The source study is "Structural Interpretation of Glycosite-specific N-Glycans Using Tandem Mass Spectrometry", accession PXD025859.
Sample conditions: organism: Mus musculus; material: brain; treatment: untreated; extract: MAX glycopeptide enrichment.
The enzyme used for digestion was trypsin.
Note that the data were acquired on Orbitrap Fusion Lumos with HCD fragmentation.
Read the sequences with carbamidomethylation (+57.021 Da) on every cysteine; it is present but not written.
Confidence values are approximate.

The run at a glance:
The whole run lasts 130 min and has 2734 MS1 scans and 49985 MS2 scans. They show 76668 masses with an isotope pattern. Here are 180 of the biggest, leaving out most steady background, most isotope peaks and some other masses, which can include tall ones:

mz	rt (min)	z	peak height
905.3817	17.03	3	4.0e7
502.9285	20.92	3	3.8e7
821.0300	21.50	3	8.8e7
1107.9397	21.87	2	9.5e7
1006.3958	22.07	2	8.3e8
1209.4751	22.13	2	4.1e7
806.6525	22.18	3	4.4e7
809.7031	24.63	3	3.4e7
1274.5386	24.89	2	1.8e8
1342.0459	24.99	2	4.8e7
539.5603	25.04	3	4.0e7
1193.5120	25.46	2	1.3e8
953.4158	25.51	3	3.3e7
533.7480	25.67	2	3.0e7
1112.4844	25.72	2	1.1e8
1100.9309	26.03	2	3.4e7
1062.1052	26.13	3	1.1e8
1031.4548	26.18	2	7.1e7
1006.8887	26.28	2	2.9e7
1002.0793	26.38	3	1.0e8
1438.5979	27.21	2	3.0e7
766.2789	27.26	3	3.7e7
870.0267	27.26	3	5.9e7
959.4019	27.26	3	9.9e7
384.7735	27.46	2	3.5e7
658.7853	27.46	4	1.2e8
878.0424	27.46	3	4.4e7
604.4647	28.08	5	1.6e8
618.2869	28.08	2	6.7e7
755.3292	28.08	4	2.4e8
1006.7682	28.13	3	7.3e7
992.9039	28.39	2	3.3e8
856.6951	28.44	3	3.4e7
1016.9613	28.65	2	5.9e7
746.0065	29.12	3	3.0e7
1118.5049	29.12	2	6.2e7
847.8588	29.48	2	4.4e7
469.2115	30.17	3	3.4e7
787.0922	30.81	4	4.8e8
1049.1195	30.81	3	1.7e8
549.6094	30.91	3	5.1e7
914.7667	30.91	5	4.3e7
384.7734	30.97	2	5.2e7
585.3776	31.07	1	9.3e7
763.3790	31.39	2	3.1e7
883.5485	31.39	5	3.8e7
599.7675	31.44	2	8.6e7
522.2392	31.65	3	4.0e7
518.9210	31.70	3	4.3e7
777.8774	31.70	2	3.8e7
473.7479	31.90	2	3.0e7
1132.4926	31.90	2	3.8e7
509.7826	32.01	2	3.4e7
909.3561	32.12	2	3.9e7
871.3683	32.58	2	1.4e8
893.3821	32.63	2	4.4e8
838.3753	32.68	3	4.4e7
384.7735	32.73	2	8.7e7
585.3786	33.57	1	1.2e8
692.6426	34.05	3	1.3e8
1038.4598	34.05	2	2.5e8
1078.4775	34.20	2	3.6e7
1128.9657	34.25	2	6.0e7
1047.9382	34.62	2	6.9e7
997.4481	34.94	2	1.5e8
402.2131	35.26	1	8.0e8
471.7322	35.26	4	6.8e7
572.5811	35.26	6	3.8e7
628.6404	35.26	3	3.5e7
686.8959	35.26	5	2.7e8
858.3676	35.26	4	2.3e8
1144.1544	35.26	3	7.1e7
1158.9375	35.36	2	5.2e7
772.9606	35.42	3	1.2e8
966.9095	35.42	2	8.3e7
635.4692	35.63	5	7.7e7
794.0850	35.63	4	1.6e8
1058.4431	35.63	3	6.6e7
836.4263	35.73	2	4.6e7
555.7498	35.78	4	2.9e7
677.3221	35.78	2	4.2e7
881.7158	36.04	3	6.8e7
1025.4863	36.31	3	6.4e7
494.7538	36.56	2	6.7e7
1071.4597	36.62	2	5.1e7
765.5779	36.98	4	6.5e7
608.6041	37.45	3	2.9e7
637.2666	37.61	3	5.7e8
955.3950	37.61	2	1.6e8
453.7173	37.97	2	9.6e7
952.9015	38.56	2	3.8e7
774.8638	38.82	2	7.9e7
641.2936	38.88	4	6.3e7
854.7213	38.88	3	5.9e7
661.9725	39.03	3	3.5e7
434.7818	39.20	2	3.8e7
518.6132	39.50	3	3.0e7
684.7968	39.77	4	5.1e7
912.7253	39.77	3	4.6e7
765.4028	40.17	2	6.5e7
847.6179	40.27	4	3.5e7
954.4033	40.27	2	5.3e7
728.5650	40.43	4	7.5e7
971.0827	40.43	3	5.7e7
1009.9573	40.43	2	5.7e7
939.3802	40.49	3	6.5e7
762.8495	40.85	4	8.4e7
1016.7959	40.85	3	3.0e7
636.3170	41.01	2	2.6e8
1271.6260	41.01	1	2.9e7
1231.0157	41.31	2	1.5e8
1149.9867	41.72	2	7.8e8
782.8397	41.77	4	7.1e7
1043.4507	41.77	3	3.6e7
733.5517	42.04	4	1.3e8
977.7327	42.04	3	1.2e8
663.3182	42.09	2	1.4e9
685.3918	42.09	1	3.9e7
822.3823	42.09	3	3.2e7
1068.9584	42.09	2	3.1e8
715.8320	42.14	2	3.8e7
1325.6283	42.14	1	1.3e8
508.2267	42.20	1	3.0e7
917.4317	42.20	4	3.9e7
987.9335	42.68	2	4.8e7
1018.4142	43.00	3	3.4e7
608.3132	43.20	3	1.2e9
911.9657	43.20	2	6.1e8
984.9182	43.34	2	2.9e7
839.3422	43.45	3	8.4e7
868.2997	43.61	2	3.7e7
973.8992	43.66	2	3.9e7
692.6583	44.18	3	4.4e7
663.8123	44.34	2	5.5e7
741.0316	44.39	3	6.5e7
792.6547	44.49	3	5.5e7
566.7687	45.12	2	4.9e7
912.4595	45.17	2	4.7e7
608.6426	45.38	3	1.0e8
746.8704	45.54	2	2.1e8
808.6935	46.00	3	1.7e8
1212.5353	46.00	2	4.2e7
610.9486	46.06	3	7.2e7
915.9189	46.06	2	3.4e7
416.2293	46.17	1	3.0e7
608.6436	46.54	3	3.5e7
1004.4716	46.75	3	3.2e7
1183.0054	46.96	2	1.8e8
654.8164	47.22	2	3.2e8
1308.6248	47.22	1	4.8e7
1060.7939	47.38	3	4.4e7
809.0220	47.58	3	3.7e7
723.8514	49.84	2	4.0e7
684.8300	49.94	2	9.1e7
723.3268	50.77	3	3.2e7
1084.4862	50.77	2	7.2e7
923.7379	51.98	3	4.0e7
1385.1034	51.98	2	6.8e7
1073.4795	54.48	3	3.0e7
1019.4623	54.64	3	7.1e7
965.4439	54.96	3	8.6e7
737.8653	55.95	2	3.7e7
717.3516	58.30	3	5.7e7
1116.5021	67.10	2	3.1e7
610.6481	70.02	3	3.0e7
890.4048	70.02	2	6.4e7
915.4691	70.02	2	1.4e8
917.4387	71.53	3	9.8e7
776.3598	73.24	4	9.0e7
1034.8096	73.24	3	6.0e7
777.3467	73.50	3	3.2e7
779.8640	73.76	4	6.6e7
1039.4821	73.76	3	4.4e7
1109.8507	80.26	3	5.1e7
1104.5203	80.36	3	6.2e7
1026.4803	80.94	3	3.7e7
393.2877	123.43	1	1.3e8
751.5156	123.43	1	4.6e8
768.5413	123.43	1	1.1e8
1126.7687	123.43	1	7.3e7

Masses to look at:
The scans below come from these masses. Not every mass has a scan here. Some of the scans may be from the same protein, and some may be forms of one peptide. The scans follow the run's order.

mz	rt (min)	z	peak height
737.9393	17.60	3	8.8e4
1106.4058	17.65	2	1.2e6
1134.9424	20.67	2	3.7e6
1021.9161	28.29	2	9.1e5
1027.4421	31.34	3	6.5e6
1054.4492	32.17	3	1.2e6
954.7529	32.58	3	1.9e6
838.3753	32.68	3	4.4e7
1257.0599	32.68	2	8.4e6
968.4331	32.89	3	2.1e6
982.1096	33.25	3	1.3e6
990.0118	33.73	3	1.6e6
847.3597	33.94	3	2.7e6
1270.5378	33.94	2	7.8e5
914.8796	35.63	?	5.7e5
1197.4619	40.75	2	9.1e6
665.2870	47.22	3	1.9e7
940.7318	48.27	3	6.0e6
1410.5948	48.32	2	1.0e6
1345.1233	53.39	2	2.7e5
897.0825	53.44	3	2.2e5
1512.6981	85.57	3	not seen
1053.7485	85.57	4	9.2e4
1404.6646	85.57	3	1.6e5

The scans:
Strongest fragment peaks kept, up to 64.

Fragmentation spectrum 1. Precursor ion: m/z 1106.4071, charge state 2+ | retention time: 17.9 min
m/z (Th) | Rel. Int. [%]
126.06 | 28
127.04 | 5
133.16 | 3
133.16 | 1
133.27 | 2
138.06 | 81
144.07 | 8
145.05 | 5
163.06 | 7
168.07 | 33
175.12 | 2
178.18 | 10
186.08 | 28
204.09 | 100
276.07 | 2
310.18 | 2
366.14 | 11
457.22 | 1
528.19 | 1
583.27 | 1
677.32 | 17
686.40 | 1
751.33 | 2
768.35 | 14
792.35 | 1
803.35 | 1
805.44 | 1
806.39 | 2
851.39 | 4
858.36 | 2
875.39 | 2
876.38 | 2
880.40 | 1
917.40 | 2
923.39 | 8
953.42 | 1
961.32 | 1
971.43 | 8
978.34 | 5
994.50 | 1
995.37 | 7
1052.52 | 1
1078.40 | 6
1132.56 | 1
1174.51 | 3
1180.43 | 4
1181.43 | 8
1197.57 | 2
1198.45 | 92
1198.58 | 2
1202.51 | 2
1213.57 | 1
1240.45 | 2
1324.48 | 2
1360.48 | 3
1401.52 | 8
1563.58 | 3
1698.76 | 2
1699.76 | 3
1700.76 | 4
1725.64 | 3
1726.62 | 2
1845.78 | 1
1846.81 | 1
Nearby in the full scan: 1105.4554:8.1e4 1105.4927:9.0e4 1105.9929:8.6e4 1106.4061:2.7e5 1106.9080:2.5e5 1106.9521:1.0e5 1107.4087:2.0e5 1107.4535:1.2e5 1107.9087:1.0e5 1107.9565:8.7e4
Explained peaks: 175.12 y1 +R, 276.07 b2 +CD, 457.22 y4-NH3, 138.06 oxonium HexNAc fragment, 144.07 oxonium HexNAc fragment, 168.07 oxonium HexNAc-2H2O, 186.08 oxonium HexNAc-H2O, 204.09 oxonium HexNAc, 366.14 oxonium HexHexNAc, 528.19 oxonium Hex2HexNAc, 995.37 Y0, 1198.45 Y1, 1401.52 Y2, 1563.58 Y3, 1725.64 Y4
Call: CDMDGQNR, glycosylated (about 1216 Da of glycan, composition uncertain) - 90%

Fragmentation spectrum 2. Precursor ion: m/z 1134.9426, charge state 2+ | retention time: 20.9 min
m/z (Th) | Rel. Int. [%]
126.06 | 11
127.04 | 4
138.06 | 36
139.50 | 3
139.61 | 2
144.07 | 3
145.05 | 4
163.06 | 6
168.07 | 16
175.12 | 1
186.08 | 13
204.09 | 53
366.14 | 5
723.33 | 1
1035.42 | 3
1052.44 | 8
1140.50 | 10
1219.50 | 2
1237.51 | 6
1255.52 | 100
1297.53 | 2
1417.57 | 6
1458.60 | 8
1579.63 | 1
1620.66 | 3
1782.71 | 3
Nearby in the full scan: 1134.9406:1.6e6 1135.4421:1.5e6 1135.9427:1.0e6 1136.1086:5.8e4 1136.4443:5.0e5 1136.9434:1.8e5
Explained peaks: none made
Call: no reliable match

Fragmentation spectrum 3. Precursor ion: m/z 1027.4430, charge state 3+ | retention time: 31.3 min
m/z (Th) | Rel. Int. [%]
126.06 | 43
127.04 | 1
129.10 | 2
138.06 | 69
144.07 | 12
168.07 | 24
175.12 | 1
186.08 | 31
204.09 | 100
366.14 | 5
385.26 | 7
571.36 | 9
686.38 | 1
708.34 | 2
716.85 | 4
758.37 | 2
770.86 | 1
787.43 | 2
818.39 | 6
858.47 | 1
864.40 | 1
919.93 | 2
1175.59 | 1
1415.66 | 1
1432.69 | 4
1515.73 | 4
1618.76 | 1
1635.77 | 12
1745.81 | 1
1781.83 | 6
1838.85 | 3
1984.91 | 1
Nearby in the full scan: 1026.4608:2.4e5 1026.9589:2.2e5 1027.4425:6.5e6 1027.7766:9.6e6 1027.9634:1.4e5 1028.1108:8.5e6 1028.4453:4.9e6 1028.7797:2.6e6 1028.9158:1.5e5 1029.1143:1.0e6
Explained peaks: 175.12 y1 +R, 385.26 y3 +PL, 571.36 y5 +SV, 686.38 y6 +D, 787.43 y7 +T, 858.47 y8 +A, 138.06 oxonium HexNAc fragment, 144.07 oxonium HexNAc fragment, 168.07 oxonium HexNAc-2H2O, 186.08 oxonium HexNAc-H2O, 204.09 oxonium HexNAc, 366.14 oxonium HexHexNAc, 716.85 Y0++, 818.39 Y1++, 919.93 Y2++, 1432.69 Y0, 1635.77 Y1, 1781.83 Y1+Fuc, 1838.85 Y2, 1984.91 Y2+Fuc
Call: GCKDN(+1647.61)ATDSVPLR - 90%

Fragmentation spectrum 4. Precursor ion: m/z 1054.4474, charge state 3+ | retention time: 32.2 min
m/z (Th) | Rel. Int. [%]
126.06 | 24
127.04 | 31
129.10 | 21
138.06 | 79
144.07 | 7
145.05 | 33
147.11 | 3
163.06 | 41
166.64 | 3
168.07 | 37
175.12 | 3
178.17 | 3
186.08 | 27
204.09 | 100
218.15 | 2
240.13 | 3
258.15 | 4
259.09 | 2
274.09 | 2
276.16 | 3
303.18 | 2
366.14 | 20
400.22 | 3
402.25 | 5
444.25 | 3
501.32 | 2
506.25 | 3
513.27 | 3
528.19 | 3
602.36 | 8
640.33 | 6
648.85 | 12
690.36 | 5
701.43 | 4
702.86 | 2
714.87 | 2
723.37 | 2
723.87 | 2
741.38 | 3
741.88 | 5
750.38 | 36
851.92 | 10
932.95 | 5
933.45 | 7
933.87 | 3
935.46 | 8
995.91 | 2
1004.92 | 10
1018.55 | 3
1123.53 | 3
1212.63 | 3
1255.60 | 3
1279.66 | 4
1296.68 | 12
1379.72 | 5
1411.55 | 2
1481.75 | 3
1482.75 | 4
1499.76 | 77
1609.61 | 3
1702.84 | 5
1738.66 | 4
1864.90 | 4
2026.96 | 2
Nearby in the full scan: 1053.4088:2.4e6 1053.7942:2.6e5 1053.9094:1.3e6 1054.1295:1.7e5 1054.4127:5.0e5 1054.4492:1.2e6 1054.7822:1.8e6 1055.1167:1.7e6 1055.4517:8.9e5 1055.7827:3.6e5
Explained peaks: 175.12 y1 +R, 303.18 y2 +Q, 402.25 y3 +V, 501.32 y4 +V, 602.36 y5 +T, 701.43 y6 +V, 138.06 oxonium HexNAc fragment, 144.07 oxonium HexNAc fragment, 168.07 oxonium HexNAc-2H2O, 186.08 oxonium HexNAc-H2O, 204.09 oxonium HexNAc, 366.14 oxonium HexHexNAc, 528.19 oxonium Hex2HexNAc, 648.85 Y0++, 750.38 Y1++, 851.92 Y2++, 932.95 Y3++, 1296.68 Y0, 1499.76 Y1, 1702.84 Y2, 1864.90 Y3, 2026.96 Y4, 933.45 Y3++ isotope
Call: WTGHN(+1864.63)VTVVQR - 90%

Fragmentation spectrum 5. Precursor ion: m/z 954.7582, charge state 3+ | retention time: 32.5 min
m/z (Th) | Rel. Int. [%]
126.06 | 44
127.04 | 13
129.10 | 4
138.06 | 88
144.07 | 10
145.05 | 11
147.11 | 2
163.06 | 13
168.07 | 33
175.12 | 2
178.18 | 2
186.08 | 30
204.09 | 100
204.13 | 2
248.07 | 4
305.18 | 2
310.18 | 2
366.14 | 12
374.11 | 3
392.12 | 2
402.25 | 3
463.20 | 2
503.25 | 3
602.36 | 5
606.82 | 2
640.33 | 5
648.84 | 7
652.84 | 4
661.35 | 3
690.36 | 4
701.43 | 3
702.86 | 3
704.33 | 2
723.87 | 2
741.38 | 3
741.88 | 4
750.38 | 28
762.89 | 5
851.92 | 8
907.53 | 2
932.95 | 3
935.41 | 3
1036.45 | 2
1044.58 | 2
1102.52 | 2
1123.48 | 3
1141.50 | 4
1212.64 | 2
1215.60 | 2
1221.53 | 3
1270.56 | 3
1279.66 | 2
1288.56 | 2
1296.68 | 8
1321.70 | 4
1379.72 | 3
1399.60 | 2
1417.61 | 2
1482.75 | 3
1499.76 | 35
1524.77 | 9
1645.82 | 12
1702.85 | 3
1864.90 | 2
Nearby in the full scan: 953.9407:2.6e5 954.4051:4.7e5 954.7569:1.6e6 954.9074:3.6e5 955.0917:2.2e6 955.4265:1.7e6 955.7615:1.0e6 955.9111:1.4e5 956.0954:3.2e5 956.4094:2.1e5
Explained peaks: 175.12 y1 +R, 402.25 y3 +VQ, 602.36 y5 +TV, 701.43 y6 +V, 138.06 oxonium HexNAc fragment, 144.07 oxonium HexNAc fragment, 168.07 oxonium HexNAc-2H2O, 186.08 oxonium HexNAc-H2O, 204.09 oxonium HexNAc, 366.14 oxonium HexHexNAc, 648.84 Y0++, 750.38 Y1++, 851.92 Y2++, 932.95 Y3++, 1296.68 Y0, 1499.76 Y1, 1645.82 Y1+Fuc, 1702.85 Y2, 1864.90 Y3
Call: WTGHN(+1565.56)VTVVQR - 90%

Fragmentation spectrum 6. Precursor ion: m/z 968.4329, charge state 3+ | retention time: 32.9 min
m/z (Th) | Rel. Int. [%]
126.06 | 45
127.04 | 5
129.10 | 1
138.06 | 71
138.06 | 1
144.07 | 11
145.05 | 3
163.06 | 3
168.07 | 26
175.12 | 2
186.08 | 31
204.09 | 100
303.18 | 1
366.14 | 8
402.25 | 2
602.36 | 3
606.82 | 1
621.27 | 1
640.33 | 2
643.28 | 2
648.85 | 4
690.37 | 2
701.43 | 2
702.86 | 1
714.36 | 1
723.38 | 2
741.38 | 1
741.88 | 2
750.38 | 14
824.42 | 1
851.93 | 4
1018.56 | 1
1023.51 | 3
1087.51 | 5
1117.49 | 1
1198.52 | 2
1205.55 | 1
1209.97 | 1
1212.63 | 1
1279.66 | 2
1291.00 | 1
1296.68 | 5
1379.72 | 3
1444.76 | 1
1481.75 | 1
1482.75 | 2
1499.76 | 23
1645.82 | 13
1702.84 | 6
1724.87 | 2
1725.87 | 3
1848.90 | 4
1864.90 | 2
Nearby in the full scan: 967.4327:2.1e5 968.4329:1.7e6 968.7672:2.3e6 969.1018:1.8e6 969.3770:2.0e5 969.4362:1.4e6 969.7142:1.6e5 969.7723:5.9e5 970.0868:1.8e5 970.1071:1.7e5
Explained peaks: 175.12 y1 +R, 303.18 y2 +Q, 402.25 y3 +V, 602.36 y5 +TV, 701.43 y6 +V, 138.06 oxonium HexNAc fragment, 144.07 oxonium HexNAc fragment, 168.07 oxonium HexNAc-2H2O, 186.08 oxonium HexNAc-H2O, 204.09 oxonium HexNAc, 366.14 oxonium HexHexNAc, 648.85 Y0++, 750.38 Y1++, 851.93 Y2++, 1296.68 Y0, 1499.76 Y1, 1645.82 Y1+Fuc, 1702.84 Y2, 1848.90 Y2+Fuc, 1864.90 Y3
Call: WTGHN(+1606.59)VTVVQR - 90%

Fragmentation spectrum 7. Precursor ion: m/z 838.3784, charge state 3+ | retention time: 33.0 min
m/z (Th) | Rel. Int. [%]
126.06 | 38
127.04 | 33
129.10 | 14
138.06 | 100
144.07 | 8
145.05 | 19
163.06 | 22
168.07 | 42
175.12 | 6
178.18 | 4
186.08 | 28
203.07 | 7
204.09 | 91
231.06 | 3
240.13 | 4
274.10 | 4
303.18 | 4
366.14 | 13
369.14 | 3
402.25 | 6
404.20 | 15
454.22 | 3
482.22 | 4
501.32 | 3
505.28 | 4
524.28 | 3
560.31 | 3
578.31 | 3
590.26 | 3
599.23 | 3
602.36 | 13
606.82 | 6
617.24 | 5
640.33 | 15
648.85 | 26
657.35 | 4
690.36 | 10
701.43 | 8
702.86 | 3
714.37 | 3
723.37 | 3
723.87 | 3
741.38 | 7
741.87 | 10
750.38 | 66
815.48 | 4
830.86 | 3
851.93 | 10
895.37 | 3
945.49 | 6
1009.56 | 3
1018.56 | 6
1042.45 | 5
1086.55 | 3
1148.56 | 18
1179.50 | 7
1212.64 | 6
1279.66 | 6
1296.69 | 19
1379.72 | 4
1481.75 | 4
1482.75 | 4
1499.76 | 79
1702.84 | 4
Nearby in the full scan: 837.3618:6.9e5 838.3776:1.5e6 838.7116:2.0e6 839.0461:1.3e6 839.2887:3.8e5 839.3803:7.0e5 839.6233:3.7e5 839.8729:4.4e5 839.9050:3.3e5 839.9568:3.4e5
Explained peaks: 175.12 y1 +R, 303.18 y2 +Q, 402.25 y3 +V, 501.32 y4 +V, 602.36 y5 +T, 701.43 y6 +V, 815.48 y7 +N, 1009.56 y9 +GH, 505.28 y9++, 482.22 b4, 454.22 a4, 138.06 oxonium HexNAc fragment, 144.07 oxonium HexNAc fragment, 168.07 oxonium HexNAc-2H2O, 186.08 oxonium HexNAc-H2O, 204.09 oxonium HexNAc, 366.14 oxonium HexHexNAc, 648.85 Y0++, 750.38 Y1++, 851.93 Y2++, 1296.69 Y0, 1499.76 Y1, 1702.84 Y2
Call: WTGHN(+1216.42)VTVVQR - 90%

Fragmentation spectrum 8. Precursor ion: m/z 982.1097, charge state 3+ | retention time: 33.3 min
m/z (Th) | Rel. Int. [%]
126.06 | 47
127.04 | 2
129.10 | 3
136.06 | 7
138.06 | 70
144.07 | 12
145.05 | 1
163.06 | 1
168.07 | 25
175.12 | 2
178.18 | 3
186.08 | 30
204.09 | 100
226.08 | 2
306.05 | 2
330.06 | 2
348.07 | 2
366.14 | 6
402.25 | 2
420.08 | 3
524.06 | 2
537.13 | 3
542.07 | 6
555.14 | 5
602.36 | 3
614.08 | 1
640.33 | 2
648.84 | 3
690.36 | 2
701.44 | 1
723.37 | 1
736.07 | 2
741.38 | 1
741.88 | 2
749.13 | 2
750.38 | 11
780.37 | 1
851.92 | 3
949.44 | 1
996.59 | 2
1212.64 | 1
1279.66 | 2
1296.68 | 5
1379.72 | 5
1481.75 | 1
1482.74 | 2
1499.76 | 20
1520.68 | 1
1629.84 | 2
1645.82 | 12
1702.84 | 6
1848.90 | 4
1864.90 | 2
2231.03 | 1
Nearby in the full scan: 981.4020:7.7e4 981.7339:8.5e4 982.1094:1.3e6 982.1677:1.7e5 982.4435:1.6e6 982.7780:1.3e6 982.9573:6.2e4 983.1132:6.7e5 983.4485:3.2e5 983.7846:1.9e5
Explained peaks: 175.12 y1 +R, 402.25 y3 +VQ, 602.36 y5 +TV, 701.44 y6 +V, 138.06 oxonium HexNAc fragment, 144.07 oxonium HexNAc fragment, 168.07 oxonium HexNAc-2H2O, 186.08 oxonium HexNAc-H2O, 204.09 oxonium HexNAc, 366.14 oxonium HexHexNAc, 648.84 Y0++, 750.38 Y1++, 851.92 Y2++, 1296.68 Y0, 1499.76 Y1, 1645.82 Y1+Fuc, 1702.84 Y2, 1848.90 Y2+Fuc, 1864.90 Y3
Call: WTGHNVTVVQR plus an N-glycan near 1648 Da; its composition is open - 90%

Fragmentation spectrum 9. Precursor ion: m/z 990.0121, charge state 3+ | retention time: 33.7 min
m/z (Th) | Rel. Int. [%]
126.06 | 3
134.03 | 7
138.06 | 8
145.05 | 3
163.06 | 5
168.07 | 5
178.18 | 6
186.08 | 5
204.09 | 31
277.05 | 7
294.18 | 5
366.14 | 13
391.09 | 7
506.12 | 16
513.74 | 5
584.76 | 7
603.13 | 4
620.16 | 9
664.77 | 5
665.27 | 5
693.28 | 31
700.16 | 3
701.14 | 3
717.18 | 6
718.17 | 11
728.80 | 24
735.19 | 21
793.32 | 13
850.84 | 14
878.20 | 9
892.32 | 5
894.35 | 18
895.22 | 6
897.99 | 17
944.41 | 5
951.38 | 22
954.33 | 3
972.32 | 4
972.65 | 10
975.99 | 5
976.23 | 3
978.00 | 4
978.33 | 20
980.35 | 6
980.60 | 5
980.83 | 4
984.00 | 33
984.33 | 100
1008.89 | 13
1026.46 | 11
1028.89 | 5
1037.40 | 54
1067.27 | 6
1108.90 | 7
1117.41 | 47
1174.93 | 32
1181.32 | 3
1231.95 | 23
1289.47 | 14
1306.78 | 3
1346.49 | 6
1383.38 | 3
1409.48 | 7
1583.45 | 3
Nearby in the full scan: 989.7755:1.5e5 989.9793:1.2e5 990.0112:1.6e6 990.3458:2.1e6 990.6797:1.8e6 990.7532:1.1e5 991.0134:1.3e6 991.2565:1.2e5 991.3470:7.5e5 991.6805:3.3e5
Explained peaks: 294.18 y2 +FK, 944.41 y8, 584.76 y10++ +SH, 664.77 y11++ +C, 693.28 y12++ +G, 728.80 y13++ +A, 793.32 y14++ +E, 850.84 y15++ +D, 894.35 y16++ +S, 951.38 y17++ +N, 1008.89 y18++ +D, 1037.40 y19++ +G, 1117.41 y20++ +C, 1174.93 y21++ +D, 1231.95 y22++ +N, 1289.47 y23++ +D, 391.09 b3 +CDN(+0.98), 506.12 b4 +D, 620.16 b5 +N, 735.19 b6 +D, 895.22 b7 +C, 1067.27 b9 +GD, 1181.32 b10 +N, 1383.38 b12 +SD, 1583.45 b14 +EA, 1028.89 y19-NH3++, 1108.90 y20-NH3++, 603.13 b5-NH3, 717.18 b6-H2O, 718.17 b6-NH3, 878.20 b7-NH3, 984.00 parent-H2O+++, 984.33 parent-NH3+++, 665.27 y11++ isotope
Call: CDN(+0.98)DNDCGDNSDEAGCSHSCSSTQFK - 30%

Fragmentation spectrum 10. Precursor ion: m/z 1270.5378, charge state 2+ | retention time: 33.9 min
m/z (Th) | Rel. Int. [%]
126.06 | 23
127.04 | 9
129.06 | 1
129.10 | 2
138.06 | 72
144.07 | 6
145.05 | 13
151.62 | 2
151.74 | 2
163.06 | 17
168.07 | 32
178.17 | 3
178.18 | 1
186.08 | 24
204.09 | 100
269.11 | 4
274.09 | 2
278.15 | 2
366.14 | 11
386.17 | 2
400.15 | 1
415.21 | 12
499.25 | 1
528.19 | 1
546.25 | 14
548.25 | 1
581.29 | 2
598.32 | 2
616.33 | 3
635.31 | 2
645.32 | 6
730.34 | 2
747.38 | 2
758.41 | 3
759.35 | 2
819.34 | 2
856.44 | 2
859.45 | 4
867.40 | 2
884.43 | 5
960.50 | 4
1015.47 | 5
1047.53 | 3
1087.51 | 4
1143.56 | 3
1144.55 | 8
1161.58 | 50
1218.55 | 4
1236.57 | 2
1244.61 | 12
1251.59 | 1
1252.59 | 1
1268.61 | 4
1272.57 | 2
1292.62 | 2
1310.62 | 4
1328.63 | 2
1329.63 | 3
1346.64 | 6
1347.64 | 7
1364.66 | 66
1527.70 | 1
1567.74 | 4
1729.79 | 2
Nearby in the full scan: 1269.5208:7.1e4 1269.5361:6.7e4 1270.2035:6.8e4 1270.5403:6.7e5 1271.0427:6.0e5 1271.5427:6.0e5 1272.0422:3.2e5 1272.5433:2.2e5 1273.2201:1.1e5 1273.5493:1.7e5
Explained peaks: 278.15 y2 +MK, 415.21 y3 +H, 546.25 y4 +M, 645.32 y5 +V, 758.41 y6 +L, 859.45 y7 +T, 960.50 y8 +T, 1047.53 y9 +S, 616.33 b6, 747.38 b7 +M, 884.43 b8 +H, 1015.47 b9 +M, 129.10 y1-H2O, 386.17 b4-H2O, 499.25 b5-H2O, 598.32 b6-H2O, 730.34 b7-NH3, 867.40 b8-NH3, 856.44 a8, 138.06 oxonium HexNAc fragment, 144.07 oxonium HexNAc fragment, 168.07 oxonium HexNAc-2H2O, 186.08 oxonium HexNAc-H2O, 204.09 oxonium HexNAc, 366.14 oxonium HexHexNAc, 528.19 oxonium Hex2HexNAc, 581.29 Y0++, 1161.58 Y0, 1364.66 Y1, 1567.74 Y2, 1729.79 Y3, 269.11 int MH, 400.15 int MHM
Call: N(+1378.48)STTLVMHMK - 90%

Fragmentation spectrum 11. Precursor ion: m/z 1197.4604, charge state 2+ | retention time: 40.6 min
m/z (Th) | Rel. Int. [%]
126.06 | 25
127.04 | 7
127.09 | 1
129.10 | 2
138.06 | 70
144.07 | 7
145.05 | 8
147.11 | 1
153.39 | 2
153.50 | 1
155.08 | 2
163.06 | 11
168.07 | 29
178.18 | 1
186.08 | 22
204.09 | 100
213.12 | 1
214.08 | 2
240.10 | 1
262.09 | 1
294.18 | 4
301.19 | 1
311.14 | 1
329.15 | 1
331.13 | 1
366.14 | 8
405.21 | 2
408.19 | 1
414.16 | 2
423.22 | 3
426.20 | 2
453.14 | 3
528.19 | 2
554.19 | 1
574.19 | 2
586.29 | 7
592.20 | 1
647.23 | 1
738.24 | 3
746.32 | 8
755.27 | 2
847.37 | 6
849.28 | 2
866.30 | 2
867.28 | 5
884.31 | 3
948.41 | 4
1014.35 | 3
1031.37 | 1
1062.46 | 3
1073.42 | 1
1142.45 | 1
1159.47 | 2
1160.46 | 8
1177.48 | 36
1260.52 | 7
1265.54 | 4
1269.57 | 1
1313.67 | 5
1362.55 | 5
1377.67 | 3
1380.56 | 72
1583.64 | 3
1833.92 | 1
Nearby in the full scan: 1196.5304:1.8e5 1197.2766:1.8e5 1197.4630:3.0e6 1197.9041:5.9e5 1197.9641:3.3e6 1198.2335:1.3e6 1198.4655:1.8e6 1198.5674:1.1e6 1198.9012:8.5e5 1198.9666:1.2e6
Explained peaks: 147.11 y1 +K, 294.18 y2 +F, 423.22 y3 +E, 586.29 y4 +Y, 746.32 y5 +C, 847.37 y6 +T, 948.41 y7 +T, 1062.46 y8 +N, 331.13 b3 +DNT, 592.20 b5 +TC, 755.27 b6 +Y, 884.31 b7 +E, 1031.37 b8 +F, 129.10 y1-H2O, 405.21 y3-H2O, 414.16 b4-H2O, 574.19 b5-H2O, 738.24 b6-NH3, 866.30 b7-H2O, 867.28 b7-NH3, 1014.35 b8-NH3, 138.06 oxonium HexNAc fragment, 144.07 oxonium HexNAc fragment, 168.07 oxonium HexNAc-2H2O, 186.08 oxonium HexNAc-H2O, 204.09 oxonium HexNAc, 366.14 oxonium HexHexNAc, 528.19 oxonium Hex2HexNAc, 1177.48 Y0, 1380.56 Y1, 1583.64 Y2, 262.09 int TC, 453.14 int CYE, 554.19 int TCYE
Call: DN(+1216.42)TTCYEFK - 90%

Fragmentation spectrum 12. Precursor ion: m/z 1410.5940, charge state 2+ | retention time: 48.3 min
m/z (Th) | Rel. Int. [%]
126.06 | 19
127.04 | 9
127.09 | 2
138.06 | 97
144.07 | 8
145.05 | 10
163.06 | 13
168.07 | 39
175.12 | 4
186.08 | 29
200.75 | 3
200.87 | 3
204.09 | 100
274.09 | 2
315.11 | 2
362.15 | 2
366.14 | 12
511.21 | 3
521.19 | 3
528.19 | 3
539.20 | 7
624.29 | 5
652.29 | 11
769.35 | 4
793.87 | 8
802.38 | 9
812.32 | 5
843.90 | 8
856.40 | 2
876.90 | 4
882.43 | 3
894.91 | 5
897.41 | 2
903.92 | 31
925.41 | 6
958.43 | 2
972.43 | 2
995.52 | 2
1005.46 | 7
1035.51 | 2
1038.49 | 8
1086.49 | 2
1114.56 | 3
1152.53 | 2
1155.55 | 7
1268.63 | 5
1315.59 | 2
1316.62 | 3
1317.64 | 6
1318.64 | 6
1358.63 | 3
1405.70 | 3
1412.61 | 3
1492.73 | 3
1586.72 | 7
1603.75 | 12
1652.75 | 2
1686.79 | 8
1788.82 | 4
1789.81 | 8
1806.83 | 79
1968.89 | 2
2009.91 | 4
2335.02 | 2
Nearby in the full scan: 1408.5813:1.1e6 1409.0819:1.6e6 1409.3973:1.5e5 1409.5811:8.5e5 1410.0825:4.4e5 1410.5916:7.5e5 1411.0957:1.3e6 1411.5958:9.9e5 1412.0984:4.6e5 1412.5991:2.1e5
Explained peaks: 175.12 y1 +R, 315.11 b3 +GPC, 539.20 b5 +SH, 652.29 b6 +L, 812.32 b7 +C, 925.41 b8 +L, 1038.49 b9 +I, 1152.53 b10 +N, 1315.59 b11 +Y, 521.19 b5-H2O, 1412.61 b12-NH3, 127.09 a2, 511.21 a5, 624.29 a6, 897.41 a8, 138.06 oxonium HexNAc fragment, 144.07 oxonium HexNAc fragment, 168.07 oxonium HexNAc-2H2O, 186.08 oxonium HexNAc-H2O, 204.09 oxonium HexNAc, 366.14 oxonium HexHexNAc, 528.19 oxonium Hex2HexNAc, 802.38 Y0++, 903.92 Y1++, 1005.46 Y2++, 1086.49 Y3++, 1603.75 Y0, 1806.83 Y1, 2009.91 Y2
Call: GPCSHLCLINYN(+1216.42)R - 90%

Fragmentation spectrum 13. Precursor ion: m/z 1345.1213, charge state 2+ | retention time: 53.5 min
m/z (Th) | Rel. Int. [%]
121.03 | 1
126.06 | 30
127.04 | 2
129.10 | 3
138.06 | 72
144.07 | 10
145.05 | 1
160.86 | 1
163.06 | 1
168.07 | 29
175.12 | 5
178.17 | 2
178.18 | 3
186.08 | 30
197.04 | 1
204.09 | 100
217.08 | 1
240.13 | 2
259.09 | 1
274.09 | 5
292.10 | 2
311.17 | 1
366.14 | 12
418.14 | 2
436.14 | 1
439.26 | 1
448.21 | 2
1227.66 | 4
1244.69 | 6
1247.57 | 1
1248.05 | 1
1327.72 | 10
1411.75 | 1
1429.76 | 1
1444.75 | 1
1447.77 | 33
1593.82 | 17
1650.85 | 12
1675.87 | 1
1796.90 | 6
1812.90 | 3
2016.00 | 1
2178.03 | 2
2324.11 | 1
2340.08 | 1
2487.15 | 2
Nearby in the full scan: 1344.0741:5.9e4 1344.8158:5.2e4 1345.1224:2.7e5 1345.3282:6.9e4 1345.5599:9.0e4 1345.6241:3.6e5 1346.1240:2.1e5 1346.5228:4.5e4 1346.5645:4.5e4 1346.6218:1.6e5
Explained peaks: 175.12 y1 +R, 448.21 y4 +GTD, 439.26 b4-H2O, 138.06 oxonium HexNAc fragment, 144.07 oxonium HexNAc fragment, 168.07 oxonium HexNAc-2H2O, 186.08 oxonium HexNAc-H2O, 204.09 oxonium HexNAc, 366.14 oxonium HexHexNAc, 1244.69 Y0, 1447.77 Y1, 1593.82 Y1+Fuc, 1650.85 Y2, 1796.90 Y2+Fuc, 1812.90 Y3, 217.08 int TD
Call: IETILLNGTDR with an N-glycan of about 1445 Da, composition not settled - 90%

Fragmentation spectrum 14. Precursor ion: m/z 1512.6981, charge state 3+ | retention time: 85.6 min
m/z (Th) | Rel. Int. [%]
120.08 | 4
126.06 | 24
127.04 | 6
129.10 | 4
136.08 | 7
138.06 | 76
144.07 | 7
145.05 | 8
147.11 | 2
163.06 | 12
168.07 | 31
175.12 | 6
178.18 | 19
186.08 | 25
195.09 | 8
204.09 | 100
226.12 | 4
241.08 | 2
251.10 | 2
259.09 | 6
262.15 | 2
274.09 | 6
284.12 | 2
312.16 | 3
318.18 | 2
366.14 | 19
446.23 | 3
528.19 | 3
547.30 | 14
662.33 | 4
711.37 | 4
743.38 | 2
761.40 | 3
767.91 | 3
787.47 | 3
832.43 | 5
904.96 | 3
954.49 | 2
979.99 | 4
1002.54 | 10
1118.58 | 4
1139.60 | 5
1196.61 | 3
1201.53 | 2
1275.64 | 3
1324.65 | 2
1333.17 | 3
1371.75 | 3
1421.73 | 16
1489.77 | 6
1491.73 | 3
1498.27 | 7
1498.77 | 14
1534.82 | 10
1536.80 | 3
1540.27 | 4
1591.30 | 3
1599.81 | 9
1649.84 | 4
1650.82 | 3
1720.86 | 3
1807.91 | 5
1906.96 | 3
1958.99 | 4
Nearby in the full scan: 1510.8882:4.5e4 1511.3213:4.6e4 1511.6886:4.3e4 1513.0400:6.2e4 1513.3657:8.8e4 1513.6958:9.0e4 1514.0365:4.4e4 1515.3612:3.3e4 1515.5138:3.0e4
Explained peaks: 175.12 y1 +R, 262.15 y2 +S, 547.30 y4 +WV, 662.33 y5 +D, 761.40 y6 +V, 832.43 y7 +A, 1002.54 y9 +GL, 1139.60 y10 +H, 1421.73 y13 +PNA, 711.37 y13++, 1534.82 y14 +L, 767.91 y14++, 1649.84 y15 +D, 1807.91 y17 +SA, 1118.58 y21++, 1196.61 y23++ +GV, 743.38 b8-NH3, 138.06 oxonium HexNAc fragment, 144.07 oxonium HexNAc fragment, 168.07 oxonium HexNAc-2H2O, 186.08 oxonium HexNAc-H2O, 204.09 oxonium HexNAc, 366.14 oxonium HexHexNAc, 528.19 oxonium Hex2HexNAc, 1498.27 Y0++, 1599.81 Y1++, 195.09 int HG, 120.08 immonium F, 1498.77 Y0++ isotope
Call: AFIN(+1540.53)GTGVETVVSADLPNAHGLAVDWVSR - 90%

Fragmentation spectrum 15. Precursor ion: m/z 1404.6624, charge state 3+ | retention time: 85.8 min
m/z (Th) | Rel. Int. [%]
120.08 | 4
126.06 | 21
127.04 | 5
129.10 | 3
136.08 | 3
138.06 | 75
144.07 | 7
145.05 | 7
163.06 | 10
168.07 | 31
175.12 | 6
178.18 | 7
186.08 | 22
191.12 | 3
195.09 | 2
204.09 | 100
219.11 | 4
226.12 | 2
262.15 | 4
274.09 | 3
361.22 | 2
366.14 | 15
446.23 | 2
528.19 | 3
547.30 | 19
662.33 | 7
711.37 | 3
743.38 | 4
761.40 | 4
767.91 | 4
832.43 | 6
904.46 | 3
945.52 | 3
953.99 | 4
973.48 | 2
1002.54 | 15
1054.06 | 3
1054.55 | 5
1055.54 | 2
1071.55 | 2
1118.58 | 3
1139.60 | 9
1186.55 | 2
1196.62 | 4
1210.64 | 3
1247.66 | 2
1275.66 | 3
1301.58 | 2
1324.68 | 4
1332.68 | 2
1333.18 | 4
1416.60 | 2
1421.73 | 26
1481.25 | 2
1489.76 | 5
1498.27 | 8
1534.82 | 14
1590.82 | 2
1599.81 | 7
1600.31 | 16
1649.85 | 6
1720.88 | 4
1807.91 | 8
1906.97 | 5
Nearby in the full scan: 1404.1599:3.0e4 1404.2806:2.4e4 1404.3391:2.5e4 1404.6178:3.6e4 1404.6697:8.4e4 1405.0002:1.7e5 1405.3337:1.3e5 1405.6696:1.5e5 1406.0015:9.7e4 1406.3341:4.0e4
Explained peaks: 175.12 y1 +R, 262.15 y2 +S, 361.22 y3 +V, 547.30 y4 +W, 662.33 y5 +D, 761.40 y6 +V, 832.43 y7 +A, 945.52 y8 +L, 1002.54 y9 +G, 1139.60 y10 +H, 1210.64 y11 +A, 1324.68 y12 +N, 1421.73 y13 +P, 711.37 y13++, 1534.82 y14 +L, 767.91 y14++, 1649.85 y15 +D, 1720.88 y16 +A, 1807.91 y17 +S, 904.46 y17++, 1906.97 y18 +V, 953.99 y18++, 1054.06 y20++ +TV, 1118.58 y21++ +E, 1196.62 y23++ +GV, 1332.68 y26++ +NGT, 219.11 b2 +AF, 1275.66 b13, 743.38 b8-NH3, 1071.55 b11-H2O, 191.12 a2, 138.06 oxonium HexNAc fragment, 144.07 oxonium HexNAc fragment, 168.07 oxonium HexNAc-2H2O, 186.08 oxonium HexNAc-H2O, 204.09 oxonium HexNAc, 366.14 oxonium HexHexNAc, 528.19 oxonium Hex2HexNAc, 1498.27 Y0++, 1599.81 Y1++, 195.09 int HG, 120.08 immonium F, 1054.55 y20++ isotope, 1333.18 y26++ isotope, 1600.31 Y1++ isotope
Call: AFIN(+1216.42)GTGVETVVSADLPNAHGLAVDWVSR - 90%

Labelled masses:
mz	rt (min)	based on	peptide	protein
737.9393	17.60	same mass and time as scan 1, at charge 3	CDMDGQNR carrying about 1216 Da of N-glycan of unsettled composition	Lrp1
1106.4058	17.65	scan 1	CDMDGQNR plus an N-glycan near 1216 Da; its composition is open	Lrp1
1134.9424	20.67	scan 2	no label	-
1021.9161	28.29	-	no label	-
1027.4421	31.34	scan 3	GCKDN(+1647.61)ATDSVPLR	Lrp1
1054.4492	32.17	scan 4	WTGHN(+1864.63)VTVVQR	Lrp1
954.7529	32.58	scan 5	WTGHN(+1565.56)VTVVQR	Lrp1
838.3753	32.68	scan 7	WTGHN(+1216.42)VTVVQR	Lrp1
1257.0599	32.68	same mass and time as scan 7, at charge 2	WTGHN(+1216.42)VTVVQR	Lrp1
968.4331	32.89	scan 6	WTGHN(+1606.59)VTVVQR	Lrp1
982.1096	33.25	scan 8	WTGHNVTVVQR carrying about 1648 Da of N-glycan of unsettled composition	Lrp1
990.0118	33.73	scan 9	CDN(+0.98)DNDCGDNSDEAGCSHSCSSTQFK (only a guess)	Lrp1, if the peptide is right
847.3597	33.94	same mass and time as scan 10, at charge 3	N(+1378.48)STTLVMHMK	Lrp1
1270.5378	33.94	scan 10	N(+1378.48)STTLVMHMK	Lrp1
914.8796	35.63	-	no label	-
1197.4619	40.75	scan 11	DN(+1216.42)TTCYEFK	Lrp1
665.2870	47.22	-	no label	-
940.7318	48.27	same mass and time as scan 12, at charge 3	GPCSHLCLINYN(+1216.42)R	Lrp1
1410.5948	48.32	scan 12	GPCSHLCLINYN(+1216.42)R	Lrp1
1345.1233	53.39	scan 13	IETILLNGTDR with an N-glycan of about 1445 Da, composition not settled	Lrp1
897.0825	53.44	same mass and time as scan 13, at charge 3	IETILLNGTDR carrying about 1445 Da of N-glycan of unsettled composition	Lrp1
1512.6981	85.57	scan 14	AFIN(+1540.53)GTGVETVVSADLPNAHGLAVDWVSR	Lrp1
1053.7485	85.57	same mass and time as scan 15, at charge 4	AFIN(+1216.42)GTGVETVVSADLPNAHGLAVDWVSR	Lrp1
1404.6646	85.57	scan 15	AFIN(+1216.42)GTGVETVVSADLPNAHGLAVDWVSR	Lrp1

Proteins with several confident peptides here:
- Scans 1, 3, 4, 5, 6, 7, 8, 10, 11, 12, 13, 14 and 15: 8 peptides of Prolow-density lipoprotein receptor-related protein 1 (Lrp1, Q91ZX7). These scans cover residues 352-359, 724-734, 1508-1518, 1548-1560, 1575-1583, 1643-1671, 1826-1835 and 2124-2136 of its 4545 residues. Scan 9 may belong here too.